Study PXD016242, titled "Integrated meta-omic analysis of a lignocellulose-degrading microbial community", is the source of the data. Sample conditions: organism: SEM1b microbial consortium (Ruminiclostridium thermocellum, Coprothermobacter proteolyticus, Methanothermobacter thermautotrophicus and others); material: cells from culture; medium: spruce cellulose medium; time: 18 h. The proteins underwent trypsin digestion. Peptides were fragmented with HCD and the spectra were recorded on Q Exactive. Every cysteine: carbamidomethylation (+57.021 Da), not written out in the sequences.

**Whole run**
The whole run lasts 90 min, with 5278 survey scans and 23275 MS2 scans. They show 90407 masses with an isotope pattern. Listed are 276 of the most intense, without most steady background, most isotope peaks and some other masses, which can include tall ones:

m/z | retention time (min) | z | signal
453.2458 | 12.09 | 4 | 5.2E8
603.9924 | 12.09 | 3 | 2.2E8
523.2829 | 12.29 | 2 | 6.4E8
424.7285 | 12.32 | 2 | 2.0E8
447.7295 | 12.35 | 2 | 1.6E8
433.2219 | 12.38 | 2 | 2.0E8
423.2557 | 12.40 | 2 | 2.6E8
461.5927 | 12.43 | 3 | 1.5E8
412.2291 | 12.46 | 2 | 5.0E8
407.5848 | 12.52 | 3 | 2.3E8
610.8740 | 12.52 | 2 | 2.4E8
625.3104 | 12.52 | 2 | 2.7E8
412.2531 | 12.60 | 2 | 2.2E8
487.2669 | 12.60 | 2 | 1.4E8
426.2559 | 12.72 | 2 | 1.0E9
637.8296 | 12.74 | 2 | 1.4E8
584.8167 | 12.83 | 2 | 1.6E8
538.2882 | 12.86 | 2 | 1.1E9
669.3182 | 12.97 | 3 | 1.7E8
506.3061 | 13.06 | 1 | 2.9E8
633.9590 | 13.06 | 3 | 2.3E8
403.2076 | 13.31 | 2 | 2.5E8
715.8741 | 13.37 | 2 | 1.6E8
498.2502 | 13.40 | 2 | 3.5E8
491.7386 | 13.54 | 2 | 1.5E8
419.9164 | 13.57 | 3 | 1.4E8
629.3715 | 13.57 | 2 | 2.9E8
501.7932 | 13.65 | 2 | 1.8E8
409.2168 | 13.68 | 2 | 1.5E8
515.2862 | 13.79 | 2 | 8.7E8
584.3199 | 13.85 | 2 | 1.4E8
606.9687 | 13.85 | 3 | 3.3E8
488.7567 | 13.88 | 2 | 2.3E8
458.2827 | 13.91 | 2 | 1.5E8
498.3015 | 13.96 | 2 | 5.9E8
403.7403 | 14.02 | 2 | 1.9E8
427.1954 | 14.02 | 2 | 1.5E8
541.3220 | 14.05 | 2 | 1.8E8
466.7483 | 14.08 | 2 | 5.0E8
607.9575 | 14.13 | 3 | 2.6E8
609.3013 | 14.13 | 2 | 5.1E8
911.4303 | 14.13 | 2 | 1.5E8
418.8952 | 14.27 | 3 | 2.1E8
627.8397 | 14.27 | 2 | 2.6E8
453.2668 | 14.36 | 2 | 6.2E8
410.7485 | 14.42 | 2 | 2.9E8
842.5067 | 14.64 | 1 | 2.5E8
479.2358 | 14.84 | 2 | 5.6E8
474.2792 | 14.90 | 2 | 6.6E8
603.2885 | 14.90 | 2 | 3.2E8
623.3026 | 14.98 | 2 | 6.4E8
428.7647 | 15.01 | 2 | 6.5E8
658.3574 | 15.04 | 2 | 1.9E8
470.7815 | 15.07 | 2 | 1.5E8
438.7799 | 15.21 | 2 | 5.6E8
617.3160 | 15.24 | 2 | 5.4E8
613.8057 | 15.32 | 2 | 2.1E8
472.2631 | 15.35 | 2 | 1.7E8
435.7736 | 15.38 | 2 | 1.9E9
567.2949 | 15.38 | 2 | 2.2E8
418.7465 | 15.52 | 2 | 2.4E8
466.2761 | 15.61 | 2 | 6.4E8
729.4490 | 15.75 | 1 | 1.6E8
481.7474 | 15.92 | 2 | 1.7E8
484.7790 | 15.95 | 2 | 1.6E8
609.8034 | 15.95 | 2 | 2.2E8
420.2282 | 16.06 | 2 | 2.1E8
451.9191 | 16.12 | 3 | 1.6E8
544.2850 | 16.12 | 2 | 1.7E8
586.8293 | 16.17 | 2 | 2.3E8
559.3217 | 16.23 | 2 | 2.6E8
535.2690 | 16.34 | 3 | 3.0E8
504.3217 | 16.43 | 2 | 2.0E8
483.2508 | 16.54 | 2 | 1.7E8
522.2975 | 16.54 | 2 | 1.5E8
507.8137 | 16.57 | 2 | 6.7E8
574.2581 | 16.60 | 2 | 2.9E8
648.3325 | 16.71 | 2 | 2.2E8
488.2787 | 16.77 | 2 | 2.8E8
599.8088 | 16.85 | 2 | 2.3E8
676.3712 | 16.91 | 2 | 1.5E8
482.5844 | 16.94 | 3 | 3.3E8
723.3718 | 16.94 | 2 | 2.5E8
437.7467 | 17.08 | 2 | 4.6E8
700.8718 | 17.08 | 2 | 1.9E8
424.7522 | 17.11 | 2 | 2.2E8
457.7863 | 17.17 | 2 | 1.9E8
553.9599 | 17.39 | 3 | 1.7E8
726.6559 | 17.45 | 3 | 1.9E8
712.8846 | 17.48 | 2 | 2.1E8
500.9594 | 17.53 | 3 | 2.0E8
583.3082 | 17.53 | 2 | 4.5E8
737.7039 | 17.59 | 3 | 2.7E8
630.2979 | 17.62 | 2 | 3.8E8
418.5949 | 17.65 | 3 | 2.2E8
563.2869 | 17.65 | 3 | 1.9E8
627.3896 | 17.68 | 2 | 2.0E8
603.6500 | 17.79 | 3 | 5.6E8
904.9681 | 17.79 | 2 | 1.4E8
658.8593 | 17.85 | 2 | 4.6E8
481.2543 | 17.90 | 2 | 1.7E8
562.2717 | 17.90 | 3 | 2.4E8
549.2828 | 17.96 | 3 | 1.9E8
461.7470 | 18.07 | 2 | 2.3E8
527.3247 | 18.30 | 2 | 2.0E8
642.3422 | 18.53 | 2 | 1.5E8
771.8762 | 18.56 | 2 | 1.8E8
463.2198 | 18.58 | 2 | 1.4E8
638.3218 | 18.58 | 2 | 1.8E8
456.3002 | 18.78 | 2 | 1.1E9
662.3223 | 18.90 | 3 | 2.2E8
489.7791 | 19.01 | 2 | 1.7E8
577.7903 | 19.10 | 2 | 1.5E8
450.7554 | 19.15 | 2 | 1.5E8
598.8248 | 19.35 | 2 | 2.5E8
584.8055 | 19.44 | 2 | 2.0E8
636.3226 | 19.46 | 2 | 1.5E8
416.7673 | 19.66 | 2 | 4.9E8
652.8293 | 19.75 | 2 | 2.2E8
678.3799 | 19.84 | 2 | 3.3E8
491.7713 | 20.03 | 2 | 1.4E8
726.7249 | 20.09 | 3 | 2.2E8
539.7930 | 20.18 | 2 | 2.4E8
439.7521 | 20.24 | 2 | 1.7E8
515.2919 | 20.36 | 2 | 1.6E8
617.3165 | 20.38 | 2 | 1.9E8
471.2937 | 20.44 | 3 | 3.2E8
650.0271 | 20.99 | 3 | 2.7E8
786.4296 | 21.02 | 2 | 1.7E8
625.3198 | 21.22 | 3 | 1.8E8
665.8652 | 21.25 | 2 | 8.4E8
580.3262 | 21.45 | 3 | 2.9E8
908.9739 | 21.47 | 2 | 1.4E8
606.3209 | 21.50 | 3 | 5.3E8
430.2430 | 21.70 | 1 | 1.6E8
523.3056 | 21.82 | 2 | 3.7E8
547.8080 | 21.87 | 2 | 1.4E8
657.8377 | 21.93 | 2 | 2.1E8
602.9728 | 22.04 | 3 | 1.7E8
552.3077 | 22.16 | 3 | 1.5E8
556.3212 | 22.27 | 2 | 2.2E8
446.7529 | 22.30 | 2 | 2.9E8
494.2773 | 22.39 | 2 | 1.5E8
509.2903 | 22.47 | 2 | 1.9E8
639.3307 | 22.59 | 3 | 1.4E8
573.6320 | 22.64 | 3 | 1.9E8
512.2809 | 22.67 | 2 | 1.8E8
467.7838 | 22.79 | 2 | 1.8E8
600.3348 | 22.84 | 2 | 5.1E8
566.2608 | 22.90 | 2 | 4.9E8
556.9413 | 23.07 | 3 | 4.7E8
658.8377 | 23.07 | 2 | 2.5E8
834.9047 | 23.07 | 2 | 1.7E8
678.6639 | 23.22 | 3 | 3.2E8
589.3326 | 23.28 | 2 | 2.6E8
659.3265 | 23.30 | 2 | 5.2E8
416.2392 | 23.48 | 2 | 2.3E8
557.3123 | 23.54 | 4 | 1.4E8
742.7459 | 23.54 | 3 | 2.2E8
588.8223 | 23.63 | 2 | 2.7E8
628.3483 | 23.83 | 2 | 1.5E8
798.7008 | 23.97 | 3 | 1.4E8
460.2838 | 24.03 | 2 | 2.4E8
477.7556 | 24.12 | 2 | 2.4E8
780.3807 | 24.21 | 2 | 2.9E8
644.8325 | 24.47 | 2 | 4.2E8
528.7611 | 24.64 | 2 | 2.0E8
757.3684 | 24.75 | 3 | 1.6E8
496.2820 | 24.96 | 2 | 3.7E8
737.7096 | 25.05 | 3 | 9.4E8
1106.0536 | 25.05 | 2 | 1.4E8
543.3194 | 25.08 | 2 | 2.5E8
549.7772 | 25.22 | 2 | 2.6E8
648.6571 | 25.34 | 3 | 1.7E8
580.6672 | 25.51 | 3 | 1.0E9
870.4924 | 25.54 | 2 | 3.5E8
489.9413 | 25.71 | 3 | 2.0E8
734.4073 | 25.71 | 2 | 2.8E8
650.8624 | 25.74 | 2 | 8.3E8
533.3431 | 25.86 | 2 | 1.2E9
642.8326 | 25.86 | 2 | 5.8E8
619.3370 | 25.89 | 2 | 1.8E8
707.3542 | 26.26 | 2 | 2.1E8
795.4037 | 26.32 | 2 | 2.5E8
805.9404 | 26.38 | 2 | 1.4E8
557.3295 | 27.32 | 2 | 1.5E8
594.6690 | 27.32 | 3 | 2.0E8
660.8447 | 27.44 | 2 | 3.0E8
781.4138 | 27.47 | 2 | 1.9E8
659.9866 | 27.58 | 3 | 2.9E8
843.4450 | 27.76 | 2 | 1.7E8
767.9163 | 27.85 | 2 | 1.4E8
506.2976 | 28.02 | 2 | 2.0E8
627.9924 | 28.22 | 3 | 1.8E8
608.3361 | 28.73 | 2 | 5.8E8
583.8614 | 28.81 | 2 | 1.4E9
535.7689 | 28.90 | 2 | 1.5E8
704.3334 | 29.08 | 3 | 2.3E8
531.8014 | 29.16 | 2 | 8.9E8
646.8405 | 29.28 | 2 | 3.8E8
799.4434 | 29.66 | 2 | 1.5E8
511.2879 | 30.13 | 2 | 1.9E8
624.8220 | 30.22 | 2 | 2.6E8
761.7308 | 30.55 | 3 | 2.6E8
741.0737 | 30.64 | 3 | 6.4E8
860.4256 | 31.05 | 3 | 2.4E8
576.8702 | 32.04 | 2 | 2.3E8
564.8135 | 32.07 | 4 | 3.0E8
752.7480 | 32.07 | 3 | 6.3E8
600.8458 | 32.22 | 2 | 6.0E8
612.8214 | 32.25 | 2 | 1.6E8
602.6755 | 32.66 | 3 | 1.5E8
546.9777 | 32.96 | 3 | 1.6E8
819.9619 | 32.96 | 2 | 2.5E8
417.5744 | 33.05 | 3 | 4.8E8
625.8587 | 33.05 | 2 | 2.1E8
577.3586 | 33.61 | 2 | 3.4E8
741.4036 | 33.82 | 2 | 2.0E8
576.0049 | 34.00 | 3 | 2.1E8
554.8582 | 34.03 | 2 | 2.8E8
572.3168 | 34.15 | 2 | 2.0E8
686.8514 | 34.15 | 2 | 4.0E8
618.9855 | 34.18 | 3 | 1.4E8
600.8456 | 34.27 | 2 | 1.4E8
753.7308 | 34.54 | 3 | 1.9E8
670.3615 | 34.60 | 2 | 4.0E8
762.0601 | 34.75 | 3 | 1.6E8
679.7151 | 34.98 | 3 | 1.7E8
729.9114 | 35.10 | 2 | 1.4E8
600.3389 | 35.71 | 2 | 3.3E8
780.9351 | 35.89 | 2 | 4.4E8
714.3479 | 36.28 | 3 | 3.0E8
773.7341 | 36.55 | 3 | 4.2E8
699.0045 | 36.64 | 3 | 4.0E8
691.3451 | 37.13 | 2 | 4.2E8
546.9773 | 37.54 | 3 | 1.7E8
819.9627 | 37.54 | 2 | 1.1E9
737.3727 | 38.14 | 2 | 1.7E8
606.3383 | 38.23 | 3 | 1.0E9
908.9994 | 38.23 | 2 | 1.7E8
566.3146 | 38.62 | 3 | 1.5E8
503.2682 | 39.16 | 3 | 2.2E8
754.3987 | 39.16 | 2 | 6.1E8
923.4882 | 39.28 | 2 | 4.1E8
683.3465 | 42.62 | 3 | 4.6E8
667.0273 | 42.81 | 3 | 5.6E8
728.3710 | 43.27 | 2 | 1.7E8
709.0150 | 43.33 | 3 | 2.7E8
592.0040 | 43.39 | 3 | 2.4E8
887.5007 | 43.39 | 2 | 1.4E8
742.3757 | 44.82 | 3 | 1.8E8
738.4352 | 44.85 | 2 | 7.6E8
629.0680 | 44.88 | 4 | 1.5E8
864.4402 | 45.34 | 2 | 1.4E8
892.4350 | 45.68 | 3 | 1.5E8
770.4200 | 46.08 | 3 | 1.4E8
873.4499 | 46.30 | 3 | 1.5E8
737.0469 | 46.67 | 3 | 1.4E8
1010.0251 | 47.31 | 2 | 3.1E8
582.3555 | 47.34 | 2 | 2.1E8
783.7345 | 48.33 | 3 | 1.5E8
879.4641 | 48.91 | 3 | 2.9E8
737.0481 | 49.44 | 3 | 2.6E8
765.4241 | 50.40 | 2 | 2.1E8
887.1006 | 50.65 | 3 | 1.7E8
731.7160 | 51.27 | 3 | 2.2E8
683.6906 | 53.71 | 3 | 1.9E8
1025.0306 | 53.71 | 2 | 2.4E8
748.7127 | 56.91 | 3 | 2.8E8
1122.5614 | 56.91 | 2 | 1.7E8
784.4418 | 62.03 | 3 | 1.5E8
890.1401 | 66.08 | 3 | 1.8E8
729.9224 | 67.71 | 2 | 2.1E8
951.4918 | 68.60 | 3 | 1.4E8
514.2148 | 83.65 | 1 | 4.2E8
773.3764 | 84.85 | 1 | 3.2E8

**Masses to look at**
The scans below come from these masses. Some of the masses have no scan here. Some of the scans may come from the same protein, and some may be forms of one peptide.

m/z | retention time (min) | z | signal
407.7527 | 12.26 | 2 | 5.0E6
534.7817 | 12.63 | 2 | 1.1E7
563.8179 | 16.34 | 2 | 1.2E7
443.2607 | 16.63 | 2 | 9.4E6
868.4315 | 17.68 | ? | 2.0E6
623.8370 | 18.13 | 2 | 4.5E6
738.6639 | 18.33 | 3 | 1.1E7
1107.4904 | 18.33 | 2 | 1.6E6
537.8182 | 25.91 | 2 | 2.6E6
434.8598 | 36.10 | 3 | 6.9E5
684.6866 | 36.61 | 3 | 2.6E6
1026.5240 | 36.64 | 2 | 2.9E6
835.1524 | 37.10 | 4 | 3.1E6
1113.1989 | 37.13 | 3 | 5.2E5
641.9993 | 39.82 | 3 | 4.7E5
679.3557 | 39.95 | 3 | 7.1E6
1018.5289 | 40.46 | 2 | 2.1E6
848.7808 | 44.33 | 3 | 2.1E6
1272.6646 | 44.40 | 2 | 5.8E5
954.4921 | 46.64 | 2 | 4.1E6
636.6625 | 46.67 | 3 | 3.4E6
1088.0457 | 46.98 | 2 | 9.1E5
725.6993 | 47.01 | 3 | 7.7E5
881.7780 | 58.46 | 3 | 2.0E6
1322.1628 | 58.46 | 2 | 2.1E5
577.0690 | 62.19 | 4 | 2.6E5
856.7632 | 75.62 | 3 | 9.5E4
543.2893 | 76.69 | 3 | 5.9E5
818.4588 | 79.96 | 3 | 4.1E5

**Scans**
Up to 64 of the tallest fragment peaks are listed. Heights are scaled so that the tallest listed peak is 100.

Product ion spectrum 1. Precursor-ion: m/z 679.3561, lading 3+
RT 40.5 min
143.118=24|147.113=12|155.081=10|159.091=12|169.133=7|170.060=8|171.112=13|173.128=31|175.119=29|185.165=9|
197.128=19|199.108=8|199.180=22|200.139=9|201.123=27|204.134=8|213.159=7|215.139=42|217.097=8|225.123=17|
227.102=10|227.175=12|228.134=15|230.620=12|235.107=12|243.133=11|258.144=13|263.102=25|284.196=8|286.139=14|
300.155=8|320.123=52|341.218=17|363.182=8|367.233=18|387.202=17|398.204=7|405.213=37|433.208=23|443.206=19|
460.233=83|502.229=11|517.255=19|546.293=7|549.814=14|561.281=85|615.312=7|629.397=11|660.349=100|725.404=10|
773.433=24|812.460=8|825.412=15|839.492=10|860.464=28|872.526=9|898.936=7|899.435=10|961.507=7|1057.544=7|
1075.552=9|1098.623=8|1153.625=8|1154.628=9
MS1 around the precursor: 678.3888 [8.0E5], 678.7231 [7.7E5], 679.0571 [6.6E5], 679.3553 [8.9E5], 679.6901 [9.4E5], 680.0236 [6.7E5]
Fragment matches: 143.118 int. GI-CO; 155.081 int. PG; 171.112 int. GI; 173.128 int. IS-CO; 175.119 y1; 185.165 int. LV-CO; 199.108 int. TP; 199.180 int. II-CO; 201.123 int. IS; 213.159 int. LV; 227.175 int. II; 228.134 int. LGG; 230.620 y4++; 235.107 a2; 258.144 int. SLG; 263.102 b2; 284.196 int. GII; 286.139 int. DGI; 320.123 b3; 363.182 y3; 405.213 a4; 433.208 b4; 443.206 y4-NH3; 460.233 y4; 546.293 b5; 561.281 y5; 615.312 b6-H2O; 660.349 y6; 773.433 y7
Leading candidate: FDGIISLGGTGGTSLVTPGMR, probability 99%

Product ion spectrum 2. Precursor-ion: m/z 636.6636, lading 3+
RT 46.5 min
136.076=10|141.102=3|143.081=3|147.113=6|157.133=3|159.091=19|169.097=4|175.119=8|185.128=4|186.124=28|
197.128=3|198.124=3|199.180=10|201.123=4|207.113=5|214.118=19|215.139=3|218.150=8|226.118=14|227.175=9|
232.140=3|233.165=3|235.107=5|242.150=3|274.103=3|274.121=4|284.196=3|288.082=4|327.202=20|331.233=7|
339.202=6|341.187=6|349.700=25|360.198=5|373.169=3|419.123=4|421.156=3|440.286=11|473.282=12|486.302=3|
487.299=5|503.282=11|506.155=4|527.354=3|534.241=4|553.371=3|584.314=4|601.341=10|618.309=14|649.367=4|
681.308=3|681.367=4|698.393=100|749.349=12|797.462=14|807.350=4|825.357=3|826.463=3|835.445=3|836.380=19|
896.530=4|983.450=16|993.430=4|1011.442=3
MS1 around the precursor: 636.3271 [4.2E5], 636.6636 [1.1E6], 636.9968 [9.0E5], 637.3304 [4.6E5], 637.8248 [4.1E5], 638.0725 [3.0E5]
Fragment matches: 147.113 y1; 186.124 a2; 201.123 y2-NH3; 214.118 b2; 218.150 y2; 274.103 int. TDG; 288.082 int. DGD; 327.202 b3; 331.233 y3; 373.169 int. TDGV; 419.123 int. MDGD; 440.286 b4; 503.282 y5; 553.371 b5; 618.309 y6; 749.349 y7; 826.463 b8; 836.380 y8; 983.450 y9
Leading candidate: NVLIITDGVFSMDGDIAK, probability 99%
Probably mixed in: AAMM(+15.99)LFGSWVVPQIQGR (3+, m/z 636.33): 143.081 b2; 175.119 y1; 232.140 y2; 274.121 b3; 360.198 y3; 421.156 b4; 473.282 y4; 534.241 b5; 601.341 y5; 681.308 b6; 698.393 y6; 797.462 y7; 825.357 b8; 896.530 y8; 1011.442 b9

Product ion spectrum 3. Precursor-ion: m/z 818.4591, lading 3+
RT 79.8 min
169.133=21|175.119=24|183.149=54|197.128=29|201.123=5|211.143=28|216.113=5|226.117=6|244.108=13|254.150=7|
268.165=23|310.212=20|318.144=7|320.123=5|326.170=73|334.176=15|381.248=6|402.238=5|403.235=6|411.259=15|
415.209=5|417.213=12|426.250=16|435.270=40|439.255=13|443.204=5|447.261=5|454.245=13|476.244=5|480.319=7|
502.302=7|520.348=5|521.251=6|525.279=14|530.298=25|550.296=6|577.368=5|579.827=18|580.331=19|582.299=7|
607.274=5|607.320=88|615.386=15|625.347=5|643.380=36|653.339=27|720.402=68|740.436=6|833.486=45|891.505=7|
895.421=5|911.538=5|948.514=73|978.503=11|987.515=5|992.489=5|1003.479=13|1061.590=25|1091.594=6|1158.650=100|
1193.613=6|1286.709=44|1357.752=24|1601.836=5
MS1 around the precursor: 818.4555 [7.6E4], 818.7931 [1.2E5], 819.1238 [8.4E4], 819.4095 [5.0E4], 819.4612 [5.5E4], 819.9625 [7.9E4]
Fragment matches: no assignments
Leading candidate: unidentified

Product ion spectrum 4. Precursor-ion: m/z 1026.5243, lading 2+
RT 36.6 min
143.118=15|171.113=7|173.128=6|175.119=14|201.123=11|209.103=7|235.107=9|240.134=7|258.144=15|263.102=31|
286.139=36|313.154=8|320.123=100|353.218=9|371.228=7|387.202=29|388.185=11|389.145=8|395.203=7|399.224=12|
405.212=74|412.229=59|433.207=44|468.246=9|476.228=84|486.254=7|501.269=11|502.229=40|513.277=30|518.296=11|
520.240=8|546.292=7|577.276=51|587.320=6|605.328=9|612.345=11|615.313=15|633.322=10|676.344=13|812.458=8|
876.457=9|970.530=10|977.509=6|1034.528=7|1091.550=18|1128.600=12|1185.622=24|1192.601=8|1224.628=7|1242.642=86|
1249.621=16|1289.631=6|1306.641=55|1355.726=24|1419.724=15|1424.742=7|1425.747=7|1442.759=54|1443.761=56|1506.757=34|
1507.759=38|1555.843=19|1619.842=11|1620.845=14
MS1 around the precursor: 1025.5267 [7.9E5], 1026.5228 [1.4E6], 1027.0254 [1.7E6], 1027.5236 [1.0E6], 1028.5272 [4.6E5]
Against scan 1, this peptide measures about 15.99 Da heavier. The peaks in common include that scan's b2, b3, b4, b5 and y1. Moved by the same mass: that scan's y4 to 476.228, y5 to 577.276, y6 to 676.344.
Fragment matches: 143.118 int. GI-CO; 171.113 int. GI; 173.128 int. IS-CO; 175.119 y1; 201.123 int. IS; 235.107 a2; 240.134 int. SLG-H2O; 258.144 int. SLG; 263.102 b2; 286.139 int. DGI; 320.123 b3; 371.228 int. GIIS; 399.224 int. DGII; 405.212 a4; 412.229 y4-CH4SO; 433.207 b4; 476.228 y4; 513.277 y5-CH4SO; 518.296 a5; 546.292 b5; 577.276 y5; 605.328 a6; 612.345 y6-CH4SO; 615.313 b6-H2O; 633.322 b6; 676.344 y6; 812.458 y8-CH4SO; 876.457 y8; 970.530 y10-CH4SO; 977.509 y9; 1034.528 y10; 1091.550 y11; 1128.600 y12-CH4SO; 1185.622 y13-CH4SO; 1192.601 y12; 1242.642 y14-CH4SO; 1249.621 y13; 1306.641 y14; 1355.726 y15-CH4SO; 1419.724 y15; 1442.759 y16-CH4SO; 1443.761 y16-CH4SO 13C; 1506.757 y16; 1507.759 y16 13C; 1555.843 y17-CH4SO; 1619.842 y17; 1620.845 y17 13C
Leading candidate: FDGIISLGGTGGTSLVTPGM(+15.99)R, probability 99%

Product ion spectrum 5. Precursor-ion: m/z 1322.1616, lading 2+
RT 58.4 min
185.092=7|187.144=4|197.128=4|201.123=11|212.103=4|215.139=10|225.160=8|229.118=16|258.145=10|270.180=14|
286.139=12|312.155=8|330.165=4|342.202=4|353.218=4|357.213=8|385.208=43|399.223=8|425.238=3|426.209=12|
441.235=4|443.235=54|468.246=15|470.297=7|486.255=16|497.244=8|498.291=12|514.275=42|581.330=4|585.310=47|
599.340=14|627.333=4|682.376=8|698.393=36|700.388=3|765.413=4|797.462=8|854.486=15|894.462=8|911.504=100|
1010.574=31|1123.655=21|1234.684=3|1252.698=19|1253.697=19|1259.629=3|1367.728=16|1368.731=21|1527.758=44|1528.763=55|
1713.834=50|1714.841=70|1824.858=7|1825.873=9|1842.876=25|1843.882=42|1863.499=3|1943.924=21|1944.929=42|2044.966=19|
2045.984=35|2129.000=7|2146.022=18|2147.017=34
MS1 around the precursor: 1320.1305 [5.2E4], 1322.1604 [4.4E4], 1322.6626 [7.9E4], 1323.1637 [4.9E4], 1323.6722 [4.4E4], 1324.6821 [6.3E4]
Fragment matches: 187.144 int. LT-CO; 197.128 int. LT-H2O; 201.123 int. LD-CO; 212.103 int. PN; 215.139 int. LT; 229.118 int. LD; 270.180 b3; 312.155 int. DLT-H2O; 330.165 int. DLT; 342.202 int. LDL; 357.213 a4; 385.208 b4; 399.223 int. ELVG; 426.209 y4-NH3; 443.235 y4; 470.297 a5; 497.244 y5-NH3; 498.291 b5; 514.275 y5; 581.330 b6-H2O; 585.310 y6; 599.340 b6; 682.376 b7-H2O; 698.393 y7; 700.388 b7; 797.462 y8; 854.486 y9; 911.504 y10; 1010.574 y11; 1123.655 y12; 1234.684 y13-H2O; 1252.698 y13; 1253.697 y13 13C; 1367.728 y14; 1368.731 y14 13C; 1527.758 y15; 1528.763 y15 13C; 1713.834 y16; 1714.841 y16 13C; 1824.858 y17-H2O; 1825.873 y17-H2O 13C; 1842.876 y17; 1843.882 y17 13C; 1943.924 y18; 1944.929 y18 13C; 2044.966 y19; 2045.984 y19 13C; 2129.000 y20-NH3; 2146.022 y20; 2147.017 y20 13C
Leading candidate: GVLDLTTTEWCDELVGGVLAAGPNR, probability 99%

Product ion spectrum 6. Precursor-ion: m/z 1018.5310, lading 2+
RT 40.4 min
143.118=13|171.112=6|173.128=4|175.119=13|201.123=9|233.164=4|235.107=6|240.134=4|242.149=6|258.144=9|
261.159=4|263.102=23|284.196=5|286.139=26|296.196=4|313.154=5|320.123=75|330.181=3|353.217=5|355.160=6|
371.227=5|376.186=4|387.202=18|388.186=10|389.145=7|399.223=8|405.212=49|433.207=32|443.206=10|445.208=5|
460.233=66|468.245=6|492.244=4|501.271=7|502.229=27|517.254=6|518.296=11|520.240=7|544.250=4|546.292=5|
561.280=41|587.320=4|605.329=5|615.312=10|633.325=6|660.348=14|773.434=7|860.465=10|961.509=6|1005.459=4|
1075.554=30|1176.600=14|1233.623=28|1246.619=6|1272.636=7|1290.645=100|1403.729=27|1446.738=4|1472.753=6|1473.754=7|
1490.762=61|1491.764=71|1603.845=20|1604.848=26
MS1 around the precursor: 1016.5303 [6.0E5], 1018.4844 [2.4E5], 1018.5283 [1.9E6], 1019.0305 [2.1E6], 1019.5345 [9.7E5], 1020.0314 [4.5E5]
Same neutral mass as scan 1, in a different charge state and at about the same time. Recurring here: that scan's b3, b4, b5, y1, y4, y5, y6 and y7.
Fragment matches: 143.118 int. GI-CO; 171.112 int. GI; 173.128 int. IS-CO; 175.119 y1; 201.123 int. IS; 235.107 a2; 240.134 int. SLG-H2O; 258.144 int. SLG; 263.102 b2; 284.196 int. GII; 286.139 int. DGI; 320.123 b3; 371.227 int. GIIS; 399.223 int. DGII; 405.212 a4; 433.207 b4; 443.206 y4-NH3; 460.233 y4; 518.296 a5; 544.250 y5-NH3; 546.292 b5; 561.280 y5; 605.329 a6; 615.312 b6-H2O; 633.325 b6; 660.348 y6; 773.434 y7; 1233.623 y13; 1272.636 y14-H2O; 1290.645 y14; 1403.729 y15; 1472.753 y16-H2O; 1473.754 y16-H2O 13C; 1490.762 y16; 1491.764 y16 13C; 1603.845 y17; 1604.848 y17 13C
Leading candidate: FDGIISLGGTGGTSLVTPGMR, probability 99%

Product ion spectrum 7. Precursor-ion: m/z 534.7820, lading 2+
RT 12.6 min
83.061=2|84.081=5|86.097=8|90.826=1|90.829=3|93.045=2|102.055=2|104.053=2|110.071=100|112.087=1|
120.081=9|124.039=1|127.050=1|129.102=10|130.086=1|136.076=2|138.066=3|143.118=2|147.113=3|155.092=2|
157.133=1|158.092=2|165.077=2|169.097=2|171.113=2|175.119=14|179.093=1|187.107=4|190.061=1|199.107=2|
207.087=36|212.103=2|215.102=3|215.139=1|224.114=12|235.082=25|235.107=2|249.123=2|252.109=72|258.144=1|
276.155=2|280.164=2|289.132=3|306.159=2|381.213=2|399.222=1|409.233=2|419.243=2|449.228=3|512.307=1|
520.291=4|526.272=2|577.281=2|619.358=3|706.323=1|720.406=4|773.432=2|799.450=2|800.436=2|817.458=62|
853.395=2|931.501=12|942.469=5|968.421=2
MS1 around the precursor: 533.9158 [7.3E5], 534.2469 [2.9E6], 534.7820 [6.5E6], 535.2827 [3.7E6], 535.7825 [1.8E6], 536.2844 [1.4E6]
Fragment matches: 86.097 Imm-L/I; 104.053 Imm-M; 110.071 Imm-H; 112.087 Imm-R-NH3; 158.092 y1-NH3; 171.113 int. PT-CO; 175.119 y1; 199.107 int. PT; 212.103 int. NP; 215.139 int. TL; 224.114 a2; 235.082 b2-NH3; 252.109 b2; 289.132 y2-NH3; 306.159 y2; 399.222 int. PTVT; 409.233 y7++; 419.243 y3; 512.307 int. PTVTL; 520.291 y4; 526.272 parent-NH3++; 619.358 y5; 720.406 y6; 799.450 y7-H2O; 800.436 y7-NH3; 817.458 y7; 931.501 y8
Leading candidate: HNPTVTLMR, probability 99%

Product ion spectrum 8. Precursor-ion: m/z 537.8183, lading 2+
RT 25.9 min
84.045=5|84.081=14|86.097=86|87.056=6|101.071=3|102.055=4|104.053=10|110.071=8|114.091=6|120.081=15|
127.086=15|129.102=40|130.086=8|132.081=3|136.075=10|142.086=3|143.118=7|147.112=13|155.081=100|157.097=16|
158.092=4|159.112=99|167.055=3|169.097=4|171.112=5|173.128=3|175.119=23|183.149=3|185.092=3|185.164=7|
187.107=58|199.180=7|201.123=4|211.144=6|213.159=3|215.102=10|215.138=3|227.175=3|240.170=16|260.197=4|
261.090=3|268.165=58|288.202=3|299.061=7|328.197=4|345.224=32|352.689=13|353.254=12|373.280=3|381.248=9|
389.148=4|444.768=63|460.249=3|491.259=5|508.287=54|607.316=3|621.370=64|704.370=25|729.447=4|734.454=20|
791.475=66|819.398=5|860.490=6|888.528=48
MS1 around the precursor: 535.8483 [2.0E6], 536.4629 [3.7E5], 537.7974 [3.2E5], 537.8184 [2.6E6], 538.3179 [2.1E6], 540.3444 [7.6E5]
Fragment matches: 86.097 Imm-L/I; 127.086 int. PG-CO; 136.075 Imm-Y; 143.118 int. GI-CO; 155.081 int. PG; 158.092 y1-NH3; 159.112 a2; 169.097 b2-H2O; 171.112 int. GI; 175.119 y1; 187.107 b2; 199.180 int. II-CO; 227.175 int. II; 268.165 int. PGI; 288.202 y2; 328.197 y3-NH3; 345.224 y3; 381.248 int. PGII; 444.768 y8++; 491.259 y4-NH3; 508.287 y4; 621.370 y5; 734.454 y6; 791.475 y7; 888.528 y8
Leading candidate: SVPGIIYGLR, probability 99%

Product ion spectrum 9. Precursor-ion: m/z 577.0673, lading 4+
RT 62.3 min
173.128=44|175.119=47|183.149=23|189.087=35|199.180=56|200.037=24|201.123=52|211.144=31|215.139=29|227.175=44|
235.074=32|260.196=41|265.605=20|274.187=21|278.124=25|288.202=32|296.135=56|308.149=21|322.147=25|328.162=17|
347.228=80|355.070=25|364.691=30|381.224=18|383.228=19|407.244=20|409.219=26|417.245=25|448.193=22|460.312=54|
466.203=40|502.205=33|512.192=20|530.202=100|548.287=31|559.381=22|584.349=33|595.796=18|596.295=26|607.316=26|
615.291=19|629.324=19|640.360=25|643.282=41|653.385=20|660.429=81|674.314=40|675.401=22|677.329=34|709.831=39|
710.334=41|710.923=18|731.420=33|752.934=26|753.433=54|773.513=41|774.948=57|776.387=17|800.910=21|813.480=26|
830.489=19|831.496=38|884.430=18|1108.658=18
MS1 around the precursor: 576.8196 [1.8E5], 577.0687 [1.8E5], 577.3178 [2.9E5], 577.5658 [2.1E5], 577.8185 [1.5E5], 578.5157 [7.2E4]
Fragment matches: no assignments
Leading candidate: no peptide assigned

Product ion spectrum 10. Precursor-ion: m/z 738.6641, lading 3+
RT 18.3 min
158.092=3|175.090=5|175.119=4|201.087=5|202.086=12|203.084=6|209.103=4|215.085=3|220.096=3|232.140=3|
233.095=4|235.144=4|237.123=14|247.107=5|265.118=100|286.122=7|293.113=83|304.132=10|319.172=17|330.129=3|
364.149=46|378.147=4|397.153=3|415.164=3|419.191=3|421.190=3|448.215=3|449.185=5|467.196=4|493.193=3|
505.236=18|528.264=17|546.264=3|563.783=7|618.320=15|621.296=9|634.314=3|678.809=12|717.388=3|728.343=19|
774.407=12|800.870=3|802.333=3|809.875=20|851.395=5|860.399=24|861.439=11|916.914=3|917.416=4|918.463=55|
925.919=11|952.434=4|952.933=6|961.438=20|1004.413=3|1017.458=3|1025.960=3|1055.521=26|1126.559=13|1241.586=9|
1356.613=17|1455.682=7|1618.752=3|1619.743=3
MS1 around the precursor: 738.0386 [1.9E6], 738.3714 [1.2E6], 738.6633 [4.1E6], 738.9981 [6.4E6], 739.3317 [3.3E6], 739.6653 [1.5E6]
Fragment matches: 158.092 y1-NH3; 175.090 int. AM-CO; 175.119 y1; 201.087 int. EA; 203.084 int. AM; 209.103 int. AH; 215.085 int. MT-H2O; 232.140 y2; 233.095 int. MT; 265.118 a2; 286.122 int. AMT-H2O; 293.113 b2; 304.132 int. AMT; 319.172 y3; 330.129 int. VDD; 364.149 b3; 448.215 y4; 467.196 int. AMTY; 493.193 int. YVDD; 505.236 y5; 528.264 y11++; 563.783 y12++; 618.320 y6; 621.296 y13++; 678.809 y14++; 717.388 y7; 728.343 y15++; 774.407 y8; 800.870 y16-H2O++; 809.875 y16++; 851.395 y17-H2O++; 860.399 y17++; 861.439 y9; 916.914 y18-H2O++; 917.416 y18-H2O++ 13C; 918.463 y10; 925.919 y18++; 952.434 y19-H2O++; 952.933 y19-NH3++; 961.438 y19++; 1025.960 y20++; 1055.521 y11; 1126.559 y12; 1241.586 y13; 1356.613 y14; 1455.682 y15; 1618.752 y16; 1619.743 y16 13C
Leading candidate: YEAMTYVDDAHGSGVLGESGR, probability 99%

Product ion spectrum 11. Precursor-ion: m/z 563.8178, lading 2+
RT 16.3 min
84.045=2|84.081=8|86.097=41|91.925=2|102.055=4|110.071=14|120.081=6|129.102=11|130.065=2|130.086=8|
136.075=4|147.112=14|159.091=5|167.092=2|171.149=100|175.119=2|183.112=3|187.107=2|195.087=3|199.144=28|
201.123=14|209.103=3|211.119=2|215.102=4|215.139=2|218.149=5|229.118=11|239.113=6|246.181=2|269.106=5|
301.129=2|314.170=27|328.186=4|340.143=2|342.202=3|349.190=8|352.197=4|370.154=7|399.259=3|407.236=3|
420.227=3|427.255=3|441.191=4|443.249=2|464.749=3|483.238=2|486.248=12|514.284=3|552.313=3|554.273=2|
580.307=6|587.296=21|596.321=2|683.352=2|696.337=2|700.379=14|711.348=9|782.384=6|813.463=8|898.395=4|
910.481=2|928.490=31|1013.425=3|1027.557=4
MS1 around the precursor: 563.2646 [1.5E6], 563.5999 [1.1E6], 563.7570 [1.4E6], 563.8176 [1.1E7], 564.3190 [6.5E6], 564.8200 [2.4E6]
Fragment matches: 84.081 Imm-K-NH3; 86.097 Imm-L/I; 110.071 Imm-H; 129.102 y1-H2O; 130.086 y1-NH3; 147.112 y1; 171.149 a2; 187.107 int. VD-CO; 199.144 b2; 201.123 y2-NH3; 211.119 int. TH-CO; 215.102 int. VD; 215.139 int. IT; 218.149 y2; 229.118 int. DL; 239.113 int. TH; 269.106 int. HM; 314.170 b3; 328.186 int. VDL; 340.143 int. HMA; 342.202 int. DLI; 349.190 y3; 352.197 int. ITH; 370.154 int. THM; 399.259 a4; 407.236 y7++; 427.255 b4; 441.191 int. THMA; 443.249 int. DLIT; 464.749 y8++; 483.238 int. ITHM; 486.248 y4; 514.284 y9++; 587.296 y5; 683.352 y6-NH3; 700.379 y6; 813.463 y7; 910.481 y8-H2O; 928.490 y8; 1027.557 y9
Leading candidate: VVDLITHMAK, probability 99%

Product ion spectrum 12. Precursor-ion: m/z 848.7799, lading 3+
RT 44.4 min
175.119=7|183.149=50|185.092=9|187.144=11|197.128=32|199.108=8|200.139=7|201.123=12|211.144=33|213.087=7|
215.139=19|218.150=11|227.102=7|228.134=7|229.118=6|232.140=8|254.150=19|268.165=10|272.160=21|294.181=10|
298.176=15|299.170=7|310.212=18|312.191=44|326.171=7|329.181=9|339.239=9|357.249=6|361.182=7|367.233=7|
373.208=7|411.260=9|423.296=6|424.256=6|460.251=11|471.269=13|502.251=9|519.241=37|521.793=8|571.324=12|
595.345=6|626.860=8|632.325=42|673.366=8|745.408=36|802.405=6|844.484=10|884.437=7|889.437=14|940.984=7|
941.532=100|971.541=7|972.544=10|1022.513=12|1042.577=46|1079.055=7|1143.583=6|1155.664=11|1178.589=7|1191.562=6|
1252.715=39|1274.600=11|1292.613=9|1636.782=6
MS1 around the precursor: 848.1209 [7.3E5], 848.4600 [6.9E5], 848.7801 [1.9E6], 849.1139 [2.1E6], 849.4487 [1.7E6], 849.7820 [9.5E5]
Fragment matches: 183.149 int. PI-CO; 187.144 int. TL-CO; 197.128 int. PV; 199.108 int. TP; 200.139 y2-H2O; 201.123 y2-NH3; 211.144 int. PI; 215.139 int. TL; 218.150 y2; 254.150 b3-H2O; 272.160 b3; 294.181 int. TPI-H2O; 298.176 int. TPV; 310.212 int. PVI; 312.191 int. TPI; 329.181 y3-H2O; 367.233 b4-H2O; 373.208 y7++; 411.260 int. ITPV; 423.296 int. PVII; 424.256 b5-H2O; 471.269 y9++; 519.241 y5; 521.793 y10++; 571.324 b6-H2O; 595.345 int. PVIIGD; 626.860 y12++; 632.325 y6; 745.408 y7; 844.484 y8; 941.532 y9; 1042.577 y10; 1155.664 y11; 1191.562 b12; 1252.715 y12; 1274.600 b13-H2O; 1292.613 b13
Leading candidate: LGTLGFNTGNSETPITPVIIGDEAK, probability 90%
Probably mixed in: EVVMGIRPENIRDEEIYLESMSENVVEGR (4+, m/z 848.92): 175.119 y1; 229.118 b2; 232.140 y2; 361.182 y3; 460.251 y4; 673.366 y6; 802.405 y7; 889.437 y8

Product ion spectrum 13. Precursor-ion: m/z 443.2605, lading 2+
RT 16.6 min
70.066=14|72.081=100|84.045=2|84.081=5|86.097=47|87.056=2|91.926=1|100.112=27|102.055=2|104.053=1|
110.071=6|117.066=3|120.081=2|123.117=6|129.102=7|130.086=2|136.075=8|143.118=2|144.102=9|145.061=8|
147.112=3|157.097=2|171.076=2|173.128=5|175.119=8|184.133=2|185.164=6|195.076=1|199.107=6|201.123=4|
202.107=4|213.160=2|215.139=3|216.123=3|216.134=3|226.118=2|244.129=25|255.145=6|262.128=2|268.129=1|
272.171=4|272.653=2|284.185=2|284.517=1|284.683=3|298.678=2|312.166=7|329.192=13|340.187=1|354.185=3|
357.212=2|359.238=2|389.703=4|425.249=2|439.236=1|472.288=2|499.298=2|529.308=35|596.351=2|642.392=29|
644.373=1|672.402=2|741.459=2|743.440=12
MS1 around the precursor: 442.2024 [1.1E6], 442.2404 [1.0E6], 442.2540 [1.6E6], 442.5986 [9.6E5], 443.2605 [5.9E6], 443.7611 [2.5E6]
Fragment matches: no assignments
Leading candidate: unassigned

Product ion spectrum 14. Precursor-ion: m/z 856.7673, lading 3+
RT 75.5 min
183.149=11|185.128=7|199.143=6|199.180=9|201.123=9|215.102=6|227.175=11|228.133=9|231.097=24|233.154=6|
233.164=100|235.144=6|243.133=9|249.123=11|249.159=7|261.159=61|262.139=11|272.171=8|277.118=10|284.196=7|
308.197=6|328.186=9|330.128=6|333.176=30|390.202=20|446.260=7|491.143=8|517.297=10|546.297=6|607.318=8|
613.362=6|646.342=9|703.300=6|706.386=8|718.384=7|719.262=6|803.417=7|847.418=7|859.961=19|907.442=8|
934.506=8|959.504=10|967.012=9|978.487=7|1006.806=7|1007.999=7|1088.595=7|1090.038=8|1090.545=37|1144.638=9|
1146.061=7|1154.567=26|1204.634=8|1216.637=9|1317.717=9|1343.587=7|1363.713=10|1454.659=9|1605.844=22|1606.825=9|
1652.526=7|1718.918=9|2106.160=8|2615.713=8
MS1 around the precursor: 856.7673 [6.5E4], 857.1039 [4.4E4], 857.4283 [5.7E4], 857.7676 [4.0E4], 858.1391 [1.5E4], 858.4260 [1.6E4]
Fragment matches: 185.128 int. AI; 199.180 int. IL-CO; 215.102 int. DV; 227.175 int. IL; 233.164 a2; 243.133 int. LE; 249.123 int. FE-CO; 261.159 b2; 262.139 y2; 277.118 int. FE; 328.186 int. DVI; 330.128 int. DDV; 333.176 y3; 390.202 b3; 446.260 y4; 491.143 int. EMDD; 517.297 y5; 646.342 y6; 803.417 y14++; 859.961 y15++; 959.504 y9; 967.012 y17++; 1090.038 y19++; 1146.061 y20-NH3++; 1154.567 y20++; 1216.637 y11; 1363.713 y12; 1605.844 y14; 1718.918 y15
Leading candidate: LFEMDDVILEFEKEAIEAIADK, probability 99%

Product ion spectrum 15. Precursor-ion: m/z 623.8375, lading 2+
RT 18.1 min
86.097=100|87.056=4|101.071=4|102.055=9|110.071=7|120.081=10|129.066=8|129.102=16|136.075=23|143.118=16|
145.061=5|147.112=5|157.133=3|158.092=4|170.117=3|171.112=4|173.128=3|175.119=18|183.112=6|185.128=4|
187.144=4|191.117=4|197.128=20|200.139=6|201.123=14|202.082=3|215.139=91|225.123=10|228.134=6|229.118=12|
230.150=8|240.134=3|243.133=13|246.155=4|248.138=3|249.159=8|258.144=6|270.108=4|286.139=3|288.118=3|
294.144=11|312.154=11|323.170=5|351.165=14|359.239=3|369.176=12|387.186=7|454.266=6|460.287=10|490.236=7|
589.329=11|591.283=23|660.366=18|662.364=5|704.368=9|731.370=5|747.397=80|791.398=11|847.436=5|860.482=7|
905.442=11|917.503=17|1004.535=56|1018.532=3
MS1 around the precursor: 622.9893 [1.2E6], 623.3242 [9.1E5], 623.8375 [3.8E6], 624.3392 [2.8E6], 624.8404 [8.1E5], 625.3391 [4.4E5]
Fragment matches: 86.097 Imm-L/I; 102.055 a1; 143.118 int. GI-CO; 145.061 int. SG; 157.133 int. LA-CO; 158.092 y1-NH3; 171.112 int. GI; 173.128 int. IS-CO; 175.119 y1; 183.112 int. IS-H2O; 185.128 int. LA; 201.123 int. IS; 215.139 a2; 225.123 b2-H2O; 240.134 int. ISG-H2O; 243.133 b2; 246.155 y2; 258.144 int. ISG; 270.108 int. SAE-H2O; 288.118 int. SAE; 312.154 b3-H2O; 359.239 y3; 369.176 b4-H2O; 387.186 b4; 460.287 y4; 589.329 y5; 660.366 y6; 747.397 y7; 860.482 y8; 917.503 y9; 1004.535 y10
Leading candidate: EISGISAETLAR, probability 99%

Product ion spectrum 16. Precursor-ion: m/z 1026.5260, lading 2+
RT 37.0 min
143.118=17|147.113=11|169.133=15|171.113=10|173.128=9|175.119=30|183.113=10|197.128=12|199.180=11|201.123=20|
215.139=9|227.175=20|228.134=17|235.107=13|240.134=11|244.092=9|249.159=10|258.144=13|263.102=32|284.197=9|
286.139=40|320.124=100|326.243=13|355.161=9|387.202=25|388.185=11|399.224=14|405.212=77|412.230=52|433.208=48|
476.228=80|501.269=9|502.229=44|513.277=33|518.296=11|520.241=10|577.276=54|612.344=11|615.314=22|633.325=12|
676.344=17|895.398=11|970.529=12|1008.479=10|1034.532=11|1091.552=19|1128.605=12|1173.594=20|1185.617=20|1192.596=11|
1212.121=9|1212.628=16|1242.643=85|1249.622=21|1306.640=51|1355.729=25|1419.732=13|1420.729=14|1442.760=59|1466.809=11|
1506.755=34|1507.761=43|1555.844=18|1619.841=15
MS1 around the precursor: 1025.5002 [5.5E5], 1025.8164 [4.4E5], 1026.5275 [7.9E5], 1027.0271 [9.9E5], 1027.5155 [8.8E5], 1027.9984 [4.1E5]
Same precursor as scan 4 and at about the same time. Recurring here: scan 4's y10, y11, y12, y13, y14, y15, y16 and y17.
Fragment matches: 175.119 y1; 228.134 int. LGG; 235.107 a2; 240.134 int. SLG-H2O; 258.144 int. SLG; 263.102 b2; 284.197 int. GII; 286.139 int. DGI; 320.124 b3; 399.224 int. DGII; 405.212 a4; 412.230 y4-CH4SO; 433.208 b4; 476.228 y4; 513.277 y5-CH4SO; 577.276 y5; 612.344 y6-CH4SO; 615.314 b6-H2O; 633.325 b6; 676.344 y6; 970.529 y10-CH4SO; 1034.532 y10; 1091.552 y11; 1128.605 y12-CH4SO; 1185.617 y13-CH4SO; 1192.596 y12; 1242.643 y14-CH4SO; 1249.622 y13; 1306.640 y14; 1355.729 y15-CH4SO; 1419.732 y15; 1420.729 y15 13C; 1442.760 y16-CH4SO; 1506.755 y16; 1507.761 y16 13C; 1555.844 y17-CH4SO; 1619.841 y17
Leading candidate: FDGIISLGGTGGTSLVTPGM(+15.99)R, probability 99%

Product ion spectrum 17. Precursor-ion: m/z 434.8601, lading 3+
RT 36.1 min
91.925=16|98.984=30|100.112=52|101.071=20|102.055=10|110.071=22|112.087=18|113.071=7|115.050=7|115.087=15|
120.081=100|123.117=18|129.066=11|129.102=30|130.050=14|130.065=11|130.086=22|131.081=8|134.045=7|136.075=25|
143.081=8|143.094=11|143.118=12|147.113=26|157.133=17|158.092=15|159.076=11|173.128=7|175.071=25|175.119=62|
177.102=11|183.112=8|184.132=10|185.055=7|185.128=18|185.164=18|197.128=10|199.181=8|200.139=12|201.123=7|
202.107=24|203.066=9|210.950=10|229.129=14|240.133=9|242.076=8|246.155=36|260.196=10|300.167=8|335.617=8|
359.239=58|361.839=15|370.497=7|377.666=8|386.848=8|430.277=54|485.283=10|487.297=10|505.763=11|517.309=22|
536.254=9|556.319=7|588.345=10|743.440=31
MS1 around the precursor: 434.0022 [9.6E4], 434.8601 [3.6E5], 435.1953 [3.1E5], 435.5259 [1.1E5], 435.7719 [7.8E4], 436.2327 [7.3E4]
Fragment matches: no assignments
Leading candidate: not identified

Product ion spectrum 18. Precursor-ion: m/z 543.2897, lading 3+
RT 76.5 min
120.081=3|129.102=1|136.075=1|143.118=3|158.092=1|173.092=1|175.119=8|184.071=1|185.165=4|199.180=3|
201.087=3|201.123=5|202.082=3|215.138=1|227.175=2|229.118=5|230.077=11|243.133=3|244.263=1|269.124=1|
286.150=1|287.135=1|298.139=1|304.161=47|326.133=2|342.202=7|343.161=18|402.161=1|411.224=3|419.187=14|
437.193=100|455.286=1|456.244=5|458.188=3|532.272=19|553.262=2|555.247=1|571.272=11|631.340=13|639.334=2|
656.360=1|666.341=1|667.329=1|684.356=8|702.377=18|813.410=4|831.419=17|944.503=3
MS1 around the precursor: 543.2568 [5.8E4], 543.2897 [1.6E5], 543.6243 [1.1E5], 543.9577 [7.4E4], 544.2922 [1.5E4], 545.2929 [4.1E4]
Fragment matches: no assignments
Leading candidate: unknown

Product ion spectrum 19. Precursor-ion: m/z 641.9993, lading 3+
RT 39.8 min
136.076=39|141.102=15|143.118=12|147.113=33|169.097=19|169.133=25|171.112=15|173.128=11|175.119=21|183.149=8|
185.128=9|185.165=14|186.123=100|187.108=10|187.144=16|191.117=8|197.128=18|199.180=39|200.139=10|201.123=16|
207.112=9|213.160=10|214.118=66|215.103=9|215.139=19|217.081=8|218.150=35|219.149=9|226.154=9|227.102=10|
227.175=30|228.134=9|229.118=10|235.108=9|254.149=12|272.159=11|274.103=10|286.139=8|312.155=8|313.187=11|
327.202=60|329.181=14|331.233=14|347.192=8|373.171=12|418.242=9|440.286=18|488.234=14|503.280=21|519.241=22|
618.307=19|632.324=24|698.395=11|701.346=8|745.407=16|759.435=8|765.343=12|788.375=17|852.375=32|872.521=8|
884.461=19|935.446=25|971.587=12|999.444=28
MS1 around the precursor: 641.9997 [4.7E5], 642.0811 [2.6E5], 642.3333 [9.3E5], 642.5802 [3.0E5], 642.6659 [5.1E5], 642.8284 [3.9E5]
Compared with scan 2, this peptide measures about 16.01 Da heavier. Recurring here: scan 2's b2, b3, b4, y1, y2, y3, y5 and y6. Shifted by that mass: that scan's y7 to 765.343, y8 to 852.375, y9 to 999.444.
Fragment matches: 147.113 y1; 186.123 a2; 200.139 y2-H2O; 201.123 y2-NH3; 214.118 b2; 218.150 y2; 274.103 int. TDG; 286.139 int. GDI; 327.202 b3; 331.233 y3; 373.171 int. TDGV; 440.286 b4; 503.280 y5; 618.307 y6; 701.346 y7-CH4SO; 765.343 y7; 788.375 y8-CH4SO; 852.375 y8; 935.446 y9-CH4SO; 999.444 y9
Leading candidate: NVLIITDGVFSM(+15.99)DGDIAK, probability 99%

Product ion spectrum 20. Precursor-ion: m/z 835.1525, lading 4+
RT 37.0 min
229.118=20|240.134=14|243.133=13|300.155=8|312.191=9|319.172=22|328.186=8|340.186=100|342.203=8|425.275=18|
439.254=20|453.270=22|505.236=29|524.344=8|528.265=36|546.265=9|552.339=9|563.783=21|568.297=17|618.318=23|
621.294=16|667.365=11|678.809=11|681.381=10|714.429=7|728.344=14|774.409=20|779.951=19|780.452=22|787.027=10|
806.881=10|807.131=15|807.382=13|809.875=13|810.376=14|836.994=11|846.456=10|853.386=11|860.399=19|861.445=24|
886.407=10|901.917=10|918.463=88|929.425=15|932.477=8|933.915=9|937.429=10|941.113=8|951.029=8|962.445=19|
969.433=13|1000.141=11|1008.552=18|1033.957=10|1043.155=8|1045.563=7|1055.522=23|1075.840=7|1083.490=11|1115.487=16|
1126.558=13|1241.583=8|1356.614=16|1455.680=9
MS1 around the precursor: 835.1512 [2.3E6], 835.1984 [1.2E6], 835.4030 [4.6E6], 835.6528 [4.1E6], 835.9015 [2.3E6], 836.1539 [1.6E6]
Fragment matches: 229.118 int. VE; 243.133 int. EI; 300.155 int. LGE; 312.191 a3; 319.172 y3; 340.186 b3; 342.203 int. EIV; 425.275 a4; 439.254 int. PEIV; 453.270 b4; 505.236 y5; 524.344 a5; 528.265 y11++; 552.339 b5; 563.783 y12++; 568.297 int. PEIVE; 618.318 y6; 621.294 y13++; 678.809 y14++; 681.381 b6; 728.344 y15++; 774.409 y8; 809.875 y16++; 810.376 y16++ 13C; 860.399 y17++; 861.445 y9; 918.463 y10; 1055.522 y11; 1126.558 y12; 1241.583 y13; 1356.614 y14; 1455.680 y15
Leading candidate: LPEIVELAEKYEAMTYVDDAHGSGVLGESGR selected as M+2, probability 90%

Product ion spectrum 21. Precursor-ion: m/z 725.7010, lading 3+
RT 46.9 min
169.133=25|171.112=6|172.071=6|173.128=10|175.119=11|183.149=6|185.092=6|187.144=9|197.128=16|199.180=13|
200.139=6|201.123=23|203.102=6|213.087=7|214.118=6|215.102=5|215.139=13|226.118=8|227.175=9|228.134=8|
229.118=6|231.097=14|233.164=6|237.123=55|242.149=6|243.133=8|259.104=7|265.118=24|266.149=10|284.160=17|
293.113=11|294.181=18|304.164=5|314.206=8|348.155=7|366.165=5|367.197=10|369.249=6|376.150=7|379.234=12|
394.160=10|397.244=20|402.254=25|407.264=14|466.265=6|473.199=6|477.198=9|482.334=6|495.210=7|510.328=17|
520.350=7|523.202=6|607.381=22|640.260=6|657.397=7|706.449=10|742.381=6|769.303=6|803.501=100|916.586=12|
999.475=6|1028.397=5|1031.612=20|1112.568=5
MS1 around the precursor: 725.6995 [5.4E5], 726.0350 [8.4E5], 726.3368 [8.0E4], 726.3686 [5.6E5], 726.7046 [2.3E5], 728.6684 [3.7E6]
Fragment matches: 169.133 int. PV-CO; 172.071 int. GN; 173.128 int. SL-CO; 197.128 int. PV; 199.180 int. LL-CO; 201.123 int. SL; 203.102 int. TE-CO; 213.087 int. TE-H2O; 214.118 int. NV; 215.102 int. VD; 227.175 int. LL; 229.118 int. DI; 231.097 int. TE; 237.123 a2; 259.104 int. SGN; 265.118 b2; 266.149 int. PVS-H2O; 284.160 int. PVS; 293.113 int. EY; 294.181 y2; 314.206 int. SLL; 348.155 b3-H2O; 366.165 b3; 376.150 int. YTE-H2O; 394.160 int. YTE; 397.244 int. IPVS; 402.254 y7++; 407.264 y3; 477.198 b4-H2O; 495.210 b4; 510.328 int. PVSLL; 520.350 y4; 523.202 int. TEYE; 607.381 y5; 640.260 b5-H2O; 657.397 int. PVSLLF; 706.449 y6; 769.303 b6-H2O; 803.501 y7; 916.586 y8; 1031.612 y9
Leading candidate: TYTEYESGNVDIPVSLLFK, probability 99%

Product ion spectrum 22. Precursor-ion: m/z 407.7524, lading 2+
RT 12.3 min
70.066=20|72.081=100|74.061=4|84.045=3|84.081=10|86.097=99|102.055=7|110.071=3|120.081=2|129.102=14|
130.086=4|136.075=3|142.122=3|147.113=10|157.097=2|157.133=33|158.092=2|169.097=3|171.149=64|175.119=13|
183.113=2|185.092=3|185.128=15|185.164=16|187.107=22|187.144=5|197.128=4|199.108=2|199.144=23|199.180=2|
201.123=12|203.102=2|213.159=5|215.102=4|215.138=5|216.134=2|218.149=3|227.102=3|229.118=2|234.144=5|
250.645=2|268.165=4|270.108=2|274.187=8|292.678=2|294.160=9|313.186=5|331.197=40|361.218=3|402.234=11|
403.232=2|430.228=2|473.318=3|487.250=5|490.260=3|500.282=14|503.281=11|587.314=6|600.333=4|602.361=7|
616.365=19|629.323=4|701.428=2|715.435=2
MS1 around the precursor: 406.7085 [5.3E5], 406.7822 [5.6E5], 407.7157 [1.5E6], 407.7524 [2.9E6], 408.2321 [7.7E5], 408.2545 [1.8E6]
Fragment matches: 70.066 Imm-P; 72.081 Imm-V; 74.061 Imm-T; 84.081 Imm-K-NH3; 86.097 Imm-L/I; 129.102 y1-H2O; 130.086 y1-NH3; 147.113 y1; 157.097 int. PS-CO; 169.097 int. AP; 171.149 a2; 185.092 int. PS; 185.164 int. VI-CO; 187.144 int. IT-CO; 197.128 int. IT-H2O; 199.144 b2; 213.159 int. VI; 215.138 int. IT; 216.134 y2-H2O; 234.144 y2; 313.186 y3-H2O; 331.197 y3; 402.234 y4; 503.281 y5; 616.365 y6; 715.435 y7
Leading candidate: VVITAPSK, probability 90%

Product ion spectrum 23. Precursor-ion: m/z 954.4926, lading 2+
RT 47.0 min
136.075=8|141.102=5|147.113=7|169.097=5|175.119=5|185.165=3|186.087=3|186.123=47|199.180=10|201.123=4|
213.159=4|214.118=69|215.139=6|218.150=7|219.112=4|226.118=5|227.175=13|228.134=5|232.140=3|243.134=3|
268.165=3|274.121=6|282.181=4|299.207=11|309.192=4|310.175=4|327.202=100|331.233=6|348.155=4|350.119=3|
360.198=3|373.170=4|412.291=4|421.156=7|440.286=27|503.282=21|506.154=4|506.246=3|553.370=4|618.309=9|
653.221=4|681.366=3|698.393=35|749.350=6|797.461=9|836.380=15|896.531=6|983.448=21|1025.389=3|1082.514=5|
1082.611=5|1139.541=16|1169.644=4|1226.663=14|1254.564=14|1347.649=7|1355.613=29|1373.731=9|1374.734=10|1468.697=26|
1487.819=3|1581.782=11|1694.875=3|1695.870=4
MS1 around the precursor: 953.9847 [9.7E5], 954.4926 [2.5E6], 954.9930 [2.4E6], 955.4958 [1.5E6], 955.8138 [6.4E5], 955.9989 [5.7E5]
The same neutral mass as scan 2, in a different charge state and at about the same time. The peaks in common include that scan's y1, y2, y3, y5, y6, y7, y8 and y9.
Fragment matches: 147.113 y1; 185.165 int. VL-CO; 186.123 a2; 199.180 int. LI-CO; 201.123 y2-NH3; 213.159 int. VL; 214.118 b2; 215.139 int. IT; 218.150 y2; 227.175 int. LI; 299.207 a3; 309.192 b3-H2O; 310.175 b3-NH3; 327.202 b3; 331.233 y3; 373.170 int. TDGV; 412.291 a4; 440.286 b4; 503.282 y5; 553.370 b5; 618.309 y6; 749.350 y7; 836.380 y8; 983.448 y9; 1082.514 y10; 1139.541 y11; 1254.564 y12; 1355.613 y13; 1468.697 y14; 1581.782 y15; 1694.875 y16; 1695.870 y16 13C
Leading candidate: NVLIITDGVFSMDGDIAK, probability 99%

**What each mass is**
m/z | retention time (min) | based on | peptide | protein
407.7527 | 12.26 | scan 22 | VVITAPSK | gapA
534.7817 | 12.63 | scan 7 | HNPTVTLMR | Uncharacterized protein, UPF0261 family (A0A1H3EEV4)
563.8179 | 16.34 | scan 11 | VVDLITHMAK | gapA
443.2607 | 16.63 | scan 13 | unknown | -
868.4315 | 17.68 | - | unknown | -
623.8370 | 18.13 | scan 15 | EISGISAETLAR | Cupin 2 conserved barrel domain protein (A3DCV9)
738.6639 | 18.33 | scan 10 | YEAMTYVDDAHGSGVLGESGR | 8-amino-7-ketopelargonate synthase (A0A1H2ZYZ6)
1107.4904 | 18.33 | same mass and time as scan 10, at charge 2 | YEAMTYVDDAHGSGVLGESGR | 8-amino-7-ketopelargonate synthase (A0A1H2ZYZ6)
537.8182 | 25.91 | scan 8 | SVPGIIYGLR | Pyruvate carboxyltransferase (A3DK73)
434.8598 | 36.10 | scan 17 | unknown | -
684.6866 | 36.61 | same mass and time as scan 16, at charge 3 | FDGIISLGGTGGTSLVTPGM(+15.99)R | Uncharacterized protein, UPF0261 family (A0A1H3EEV4)
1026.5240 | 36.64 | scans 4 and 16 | FDGIISLGGTGGTSLVTPGM(+15.99)R | Uncharacterized protein, UPF0261 family (A0A1H3EEV4)
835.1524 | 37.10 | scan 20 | LPEIVELAEKYEAMTYVDDAHGSGVLGESGR selected as M+2 | 8-amino-7-ketopelargonate synthase (A0A1H2ZYZ6)
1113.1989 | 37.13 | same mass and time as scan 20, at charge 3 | LPEIVELAEKYEAMTYVDDAHGSGVLGESGR selected as M+2 | 8-amino-7-ketopelargonate synthase (A0A1H2ZYZ6)
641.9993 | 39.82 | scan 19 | NVLIITDGVFSM(+15.99)DGDIAK | 8-amino-7-ketopelargonate synthase (A0A1H2ZYZ6)
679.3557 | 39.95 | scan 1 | FDGIISLGGTGGTSLVTPGMR | Uncharacterized protein, UPF0261 family (A0A1H3EEV4)
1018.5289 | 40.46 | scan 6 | FDGIISLGGTGGTSLVTPGMR | Uncharacterized protein, UPF0261 family (A0A1H3EEV4)
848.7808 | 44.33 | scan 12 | LGTLGFNTGNSETPITPVIIGDEAK | 8-amino-7-ketopelargonate synthase (A0A1H2ZYZ6)
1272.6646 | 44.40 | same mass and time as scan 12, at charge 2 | LGTLGFNTGNSETPITPVIIGDEAK | 8-amino-7-ketopelargonate synthase (A0A1H2ZYZ6)
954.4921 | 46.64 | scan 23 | NVLIITDGVFSMDGDIAK | 8-amino-7-ketopelargonate synthase (A0A1H2ZYZ6)
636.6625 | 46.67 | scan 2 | NVLIITDGVFSMDGDIAK | 8-amino-7-ketopelargonate synthase (A0A1H2ZYZ6)
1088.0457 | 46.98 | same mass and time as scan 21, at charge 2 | TYTEYESGNVDIPVSLLFK | Cupin 2 conserved barrel domain protein (A3DCV9)
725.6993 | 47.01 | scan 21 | TYTEYESGNVDIPVSLLFK | Cupin 2 conserved barrel domain protein (A3DCV9)
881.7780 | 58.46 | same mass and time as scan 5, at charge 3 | GVLDLTTTEWCDELVGGVLAAGPNR | Uncharacterized protein, UPF0261 family (A0A1H3EEV4)
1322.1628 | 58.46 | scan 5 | GVLDLTTTEWCDELVGGVLAAGPNR | Uncharacterized protein, UPF0261 family (A0A1H3EEV4)
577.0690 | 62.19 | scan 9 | unknown | -
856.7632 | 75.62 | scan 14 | LFEMDDVILEFEKEAIEAIADK | clpX
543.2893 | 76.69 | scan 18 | unknown | -
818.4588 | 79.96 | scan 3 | unknown | -

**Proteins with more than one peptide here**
- Scans 1, 4, 5, 6, 7 and 16: 3 peptides of Uncharacterized protein, UPF0261 family (SAMN05660923_02908, A0A1H3EEV4, Tepidimicrobium xylanilyticum). These scans cover residues 93-113, 237-261 and 302-310 of its 406 residues.
- Scans 2, 10, 12, 19, 20 and 23: 4 peptides of 8-amino-7-ketopelargonate synthase (SAMN05660923_01919, A0A1H2ZYZ6, Tepidimicrobium xylanilyticum). These scans cover residues 174-222 and 311-335 of its 396 residues.
- Scans 11 and 22: 2 peptides of Glyceraldehyde-3-phosphate dehydrogenase (gapA, L7VQV2, Thermoclostridium stercorarium). These scans cover residues 118-125 and 323-332 of its 336 residues.
- Scans 15 and 21: 2 peptides of Cupin 2 conserved barrel domain protein (Cthe_0552, A3DCV9, Acetivibrio thermocellus). These scans cover residues 17-28 and 36-54 of its 183 residues.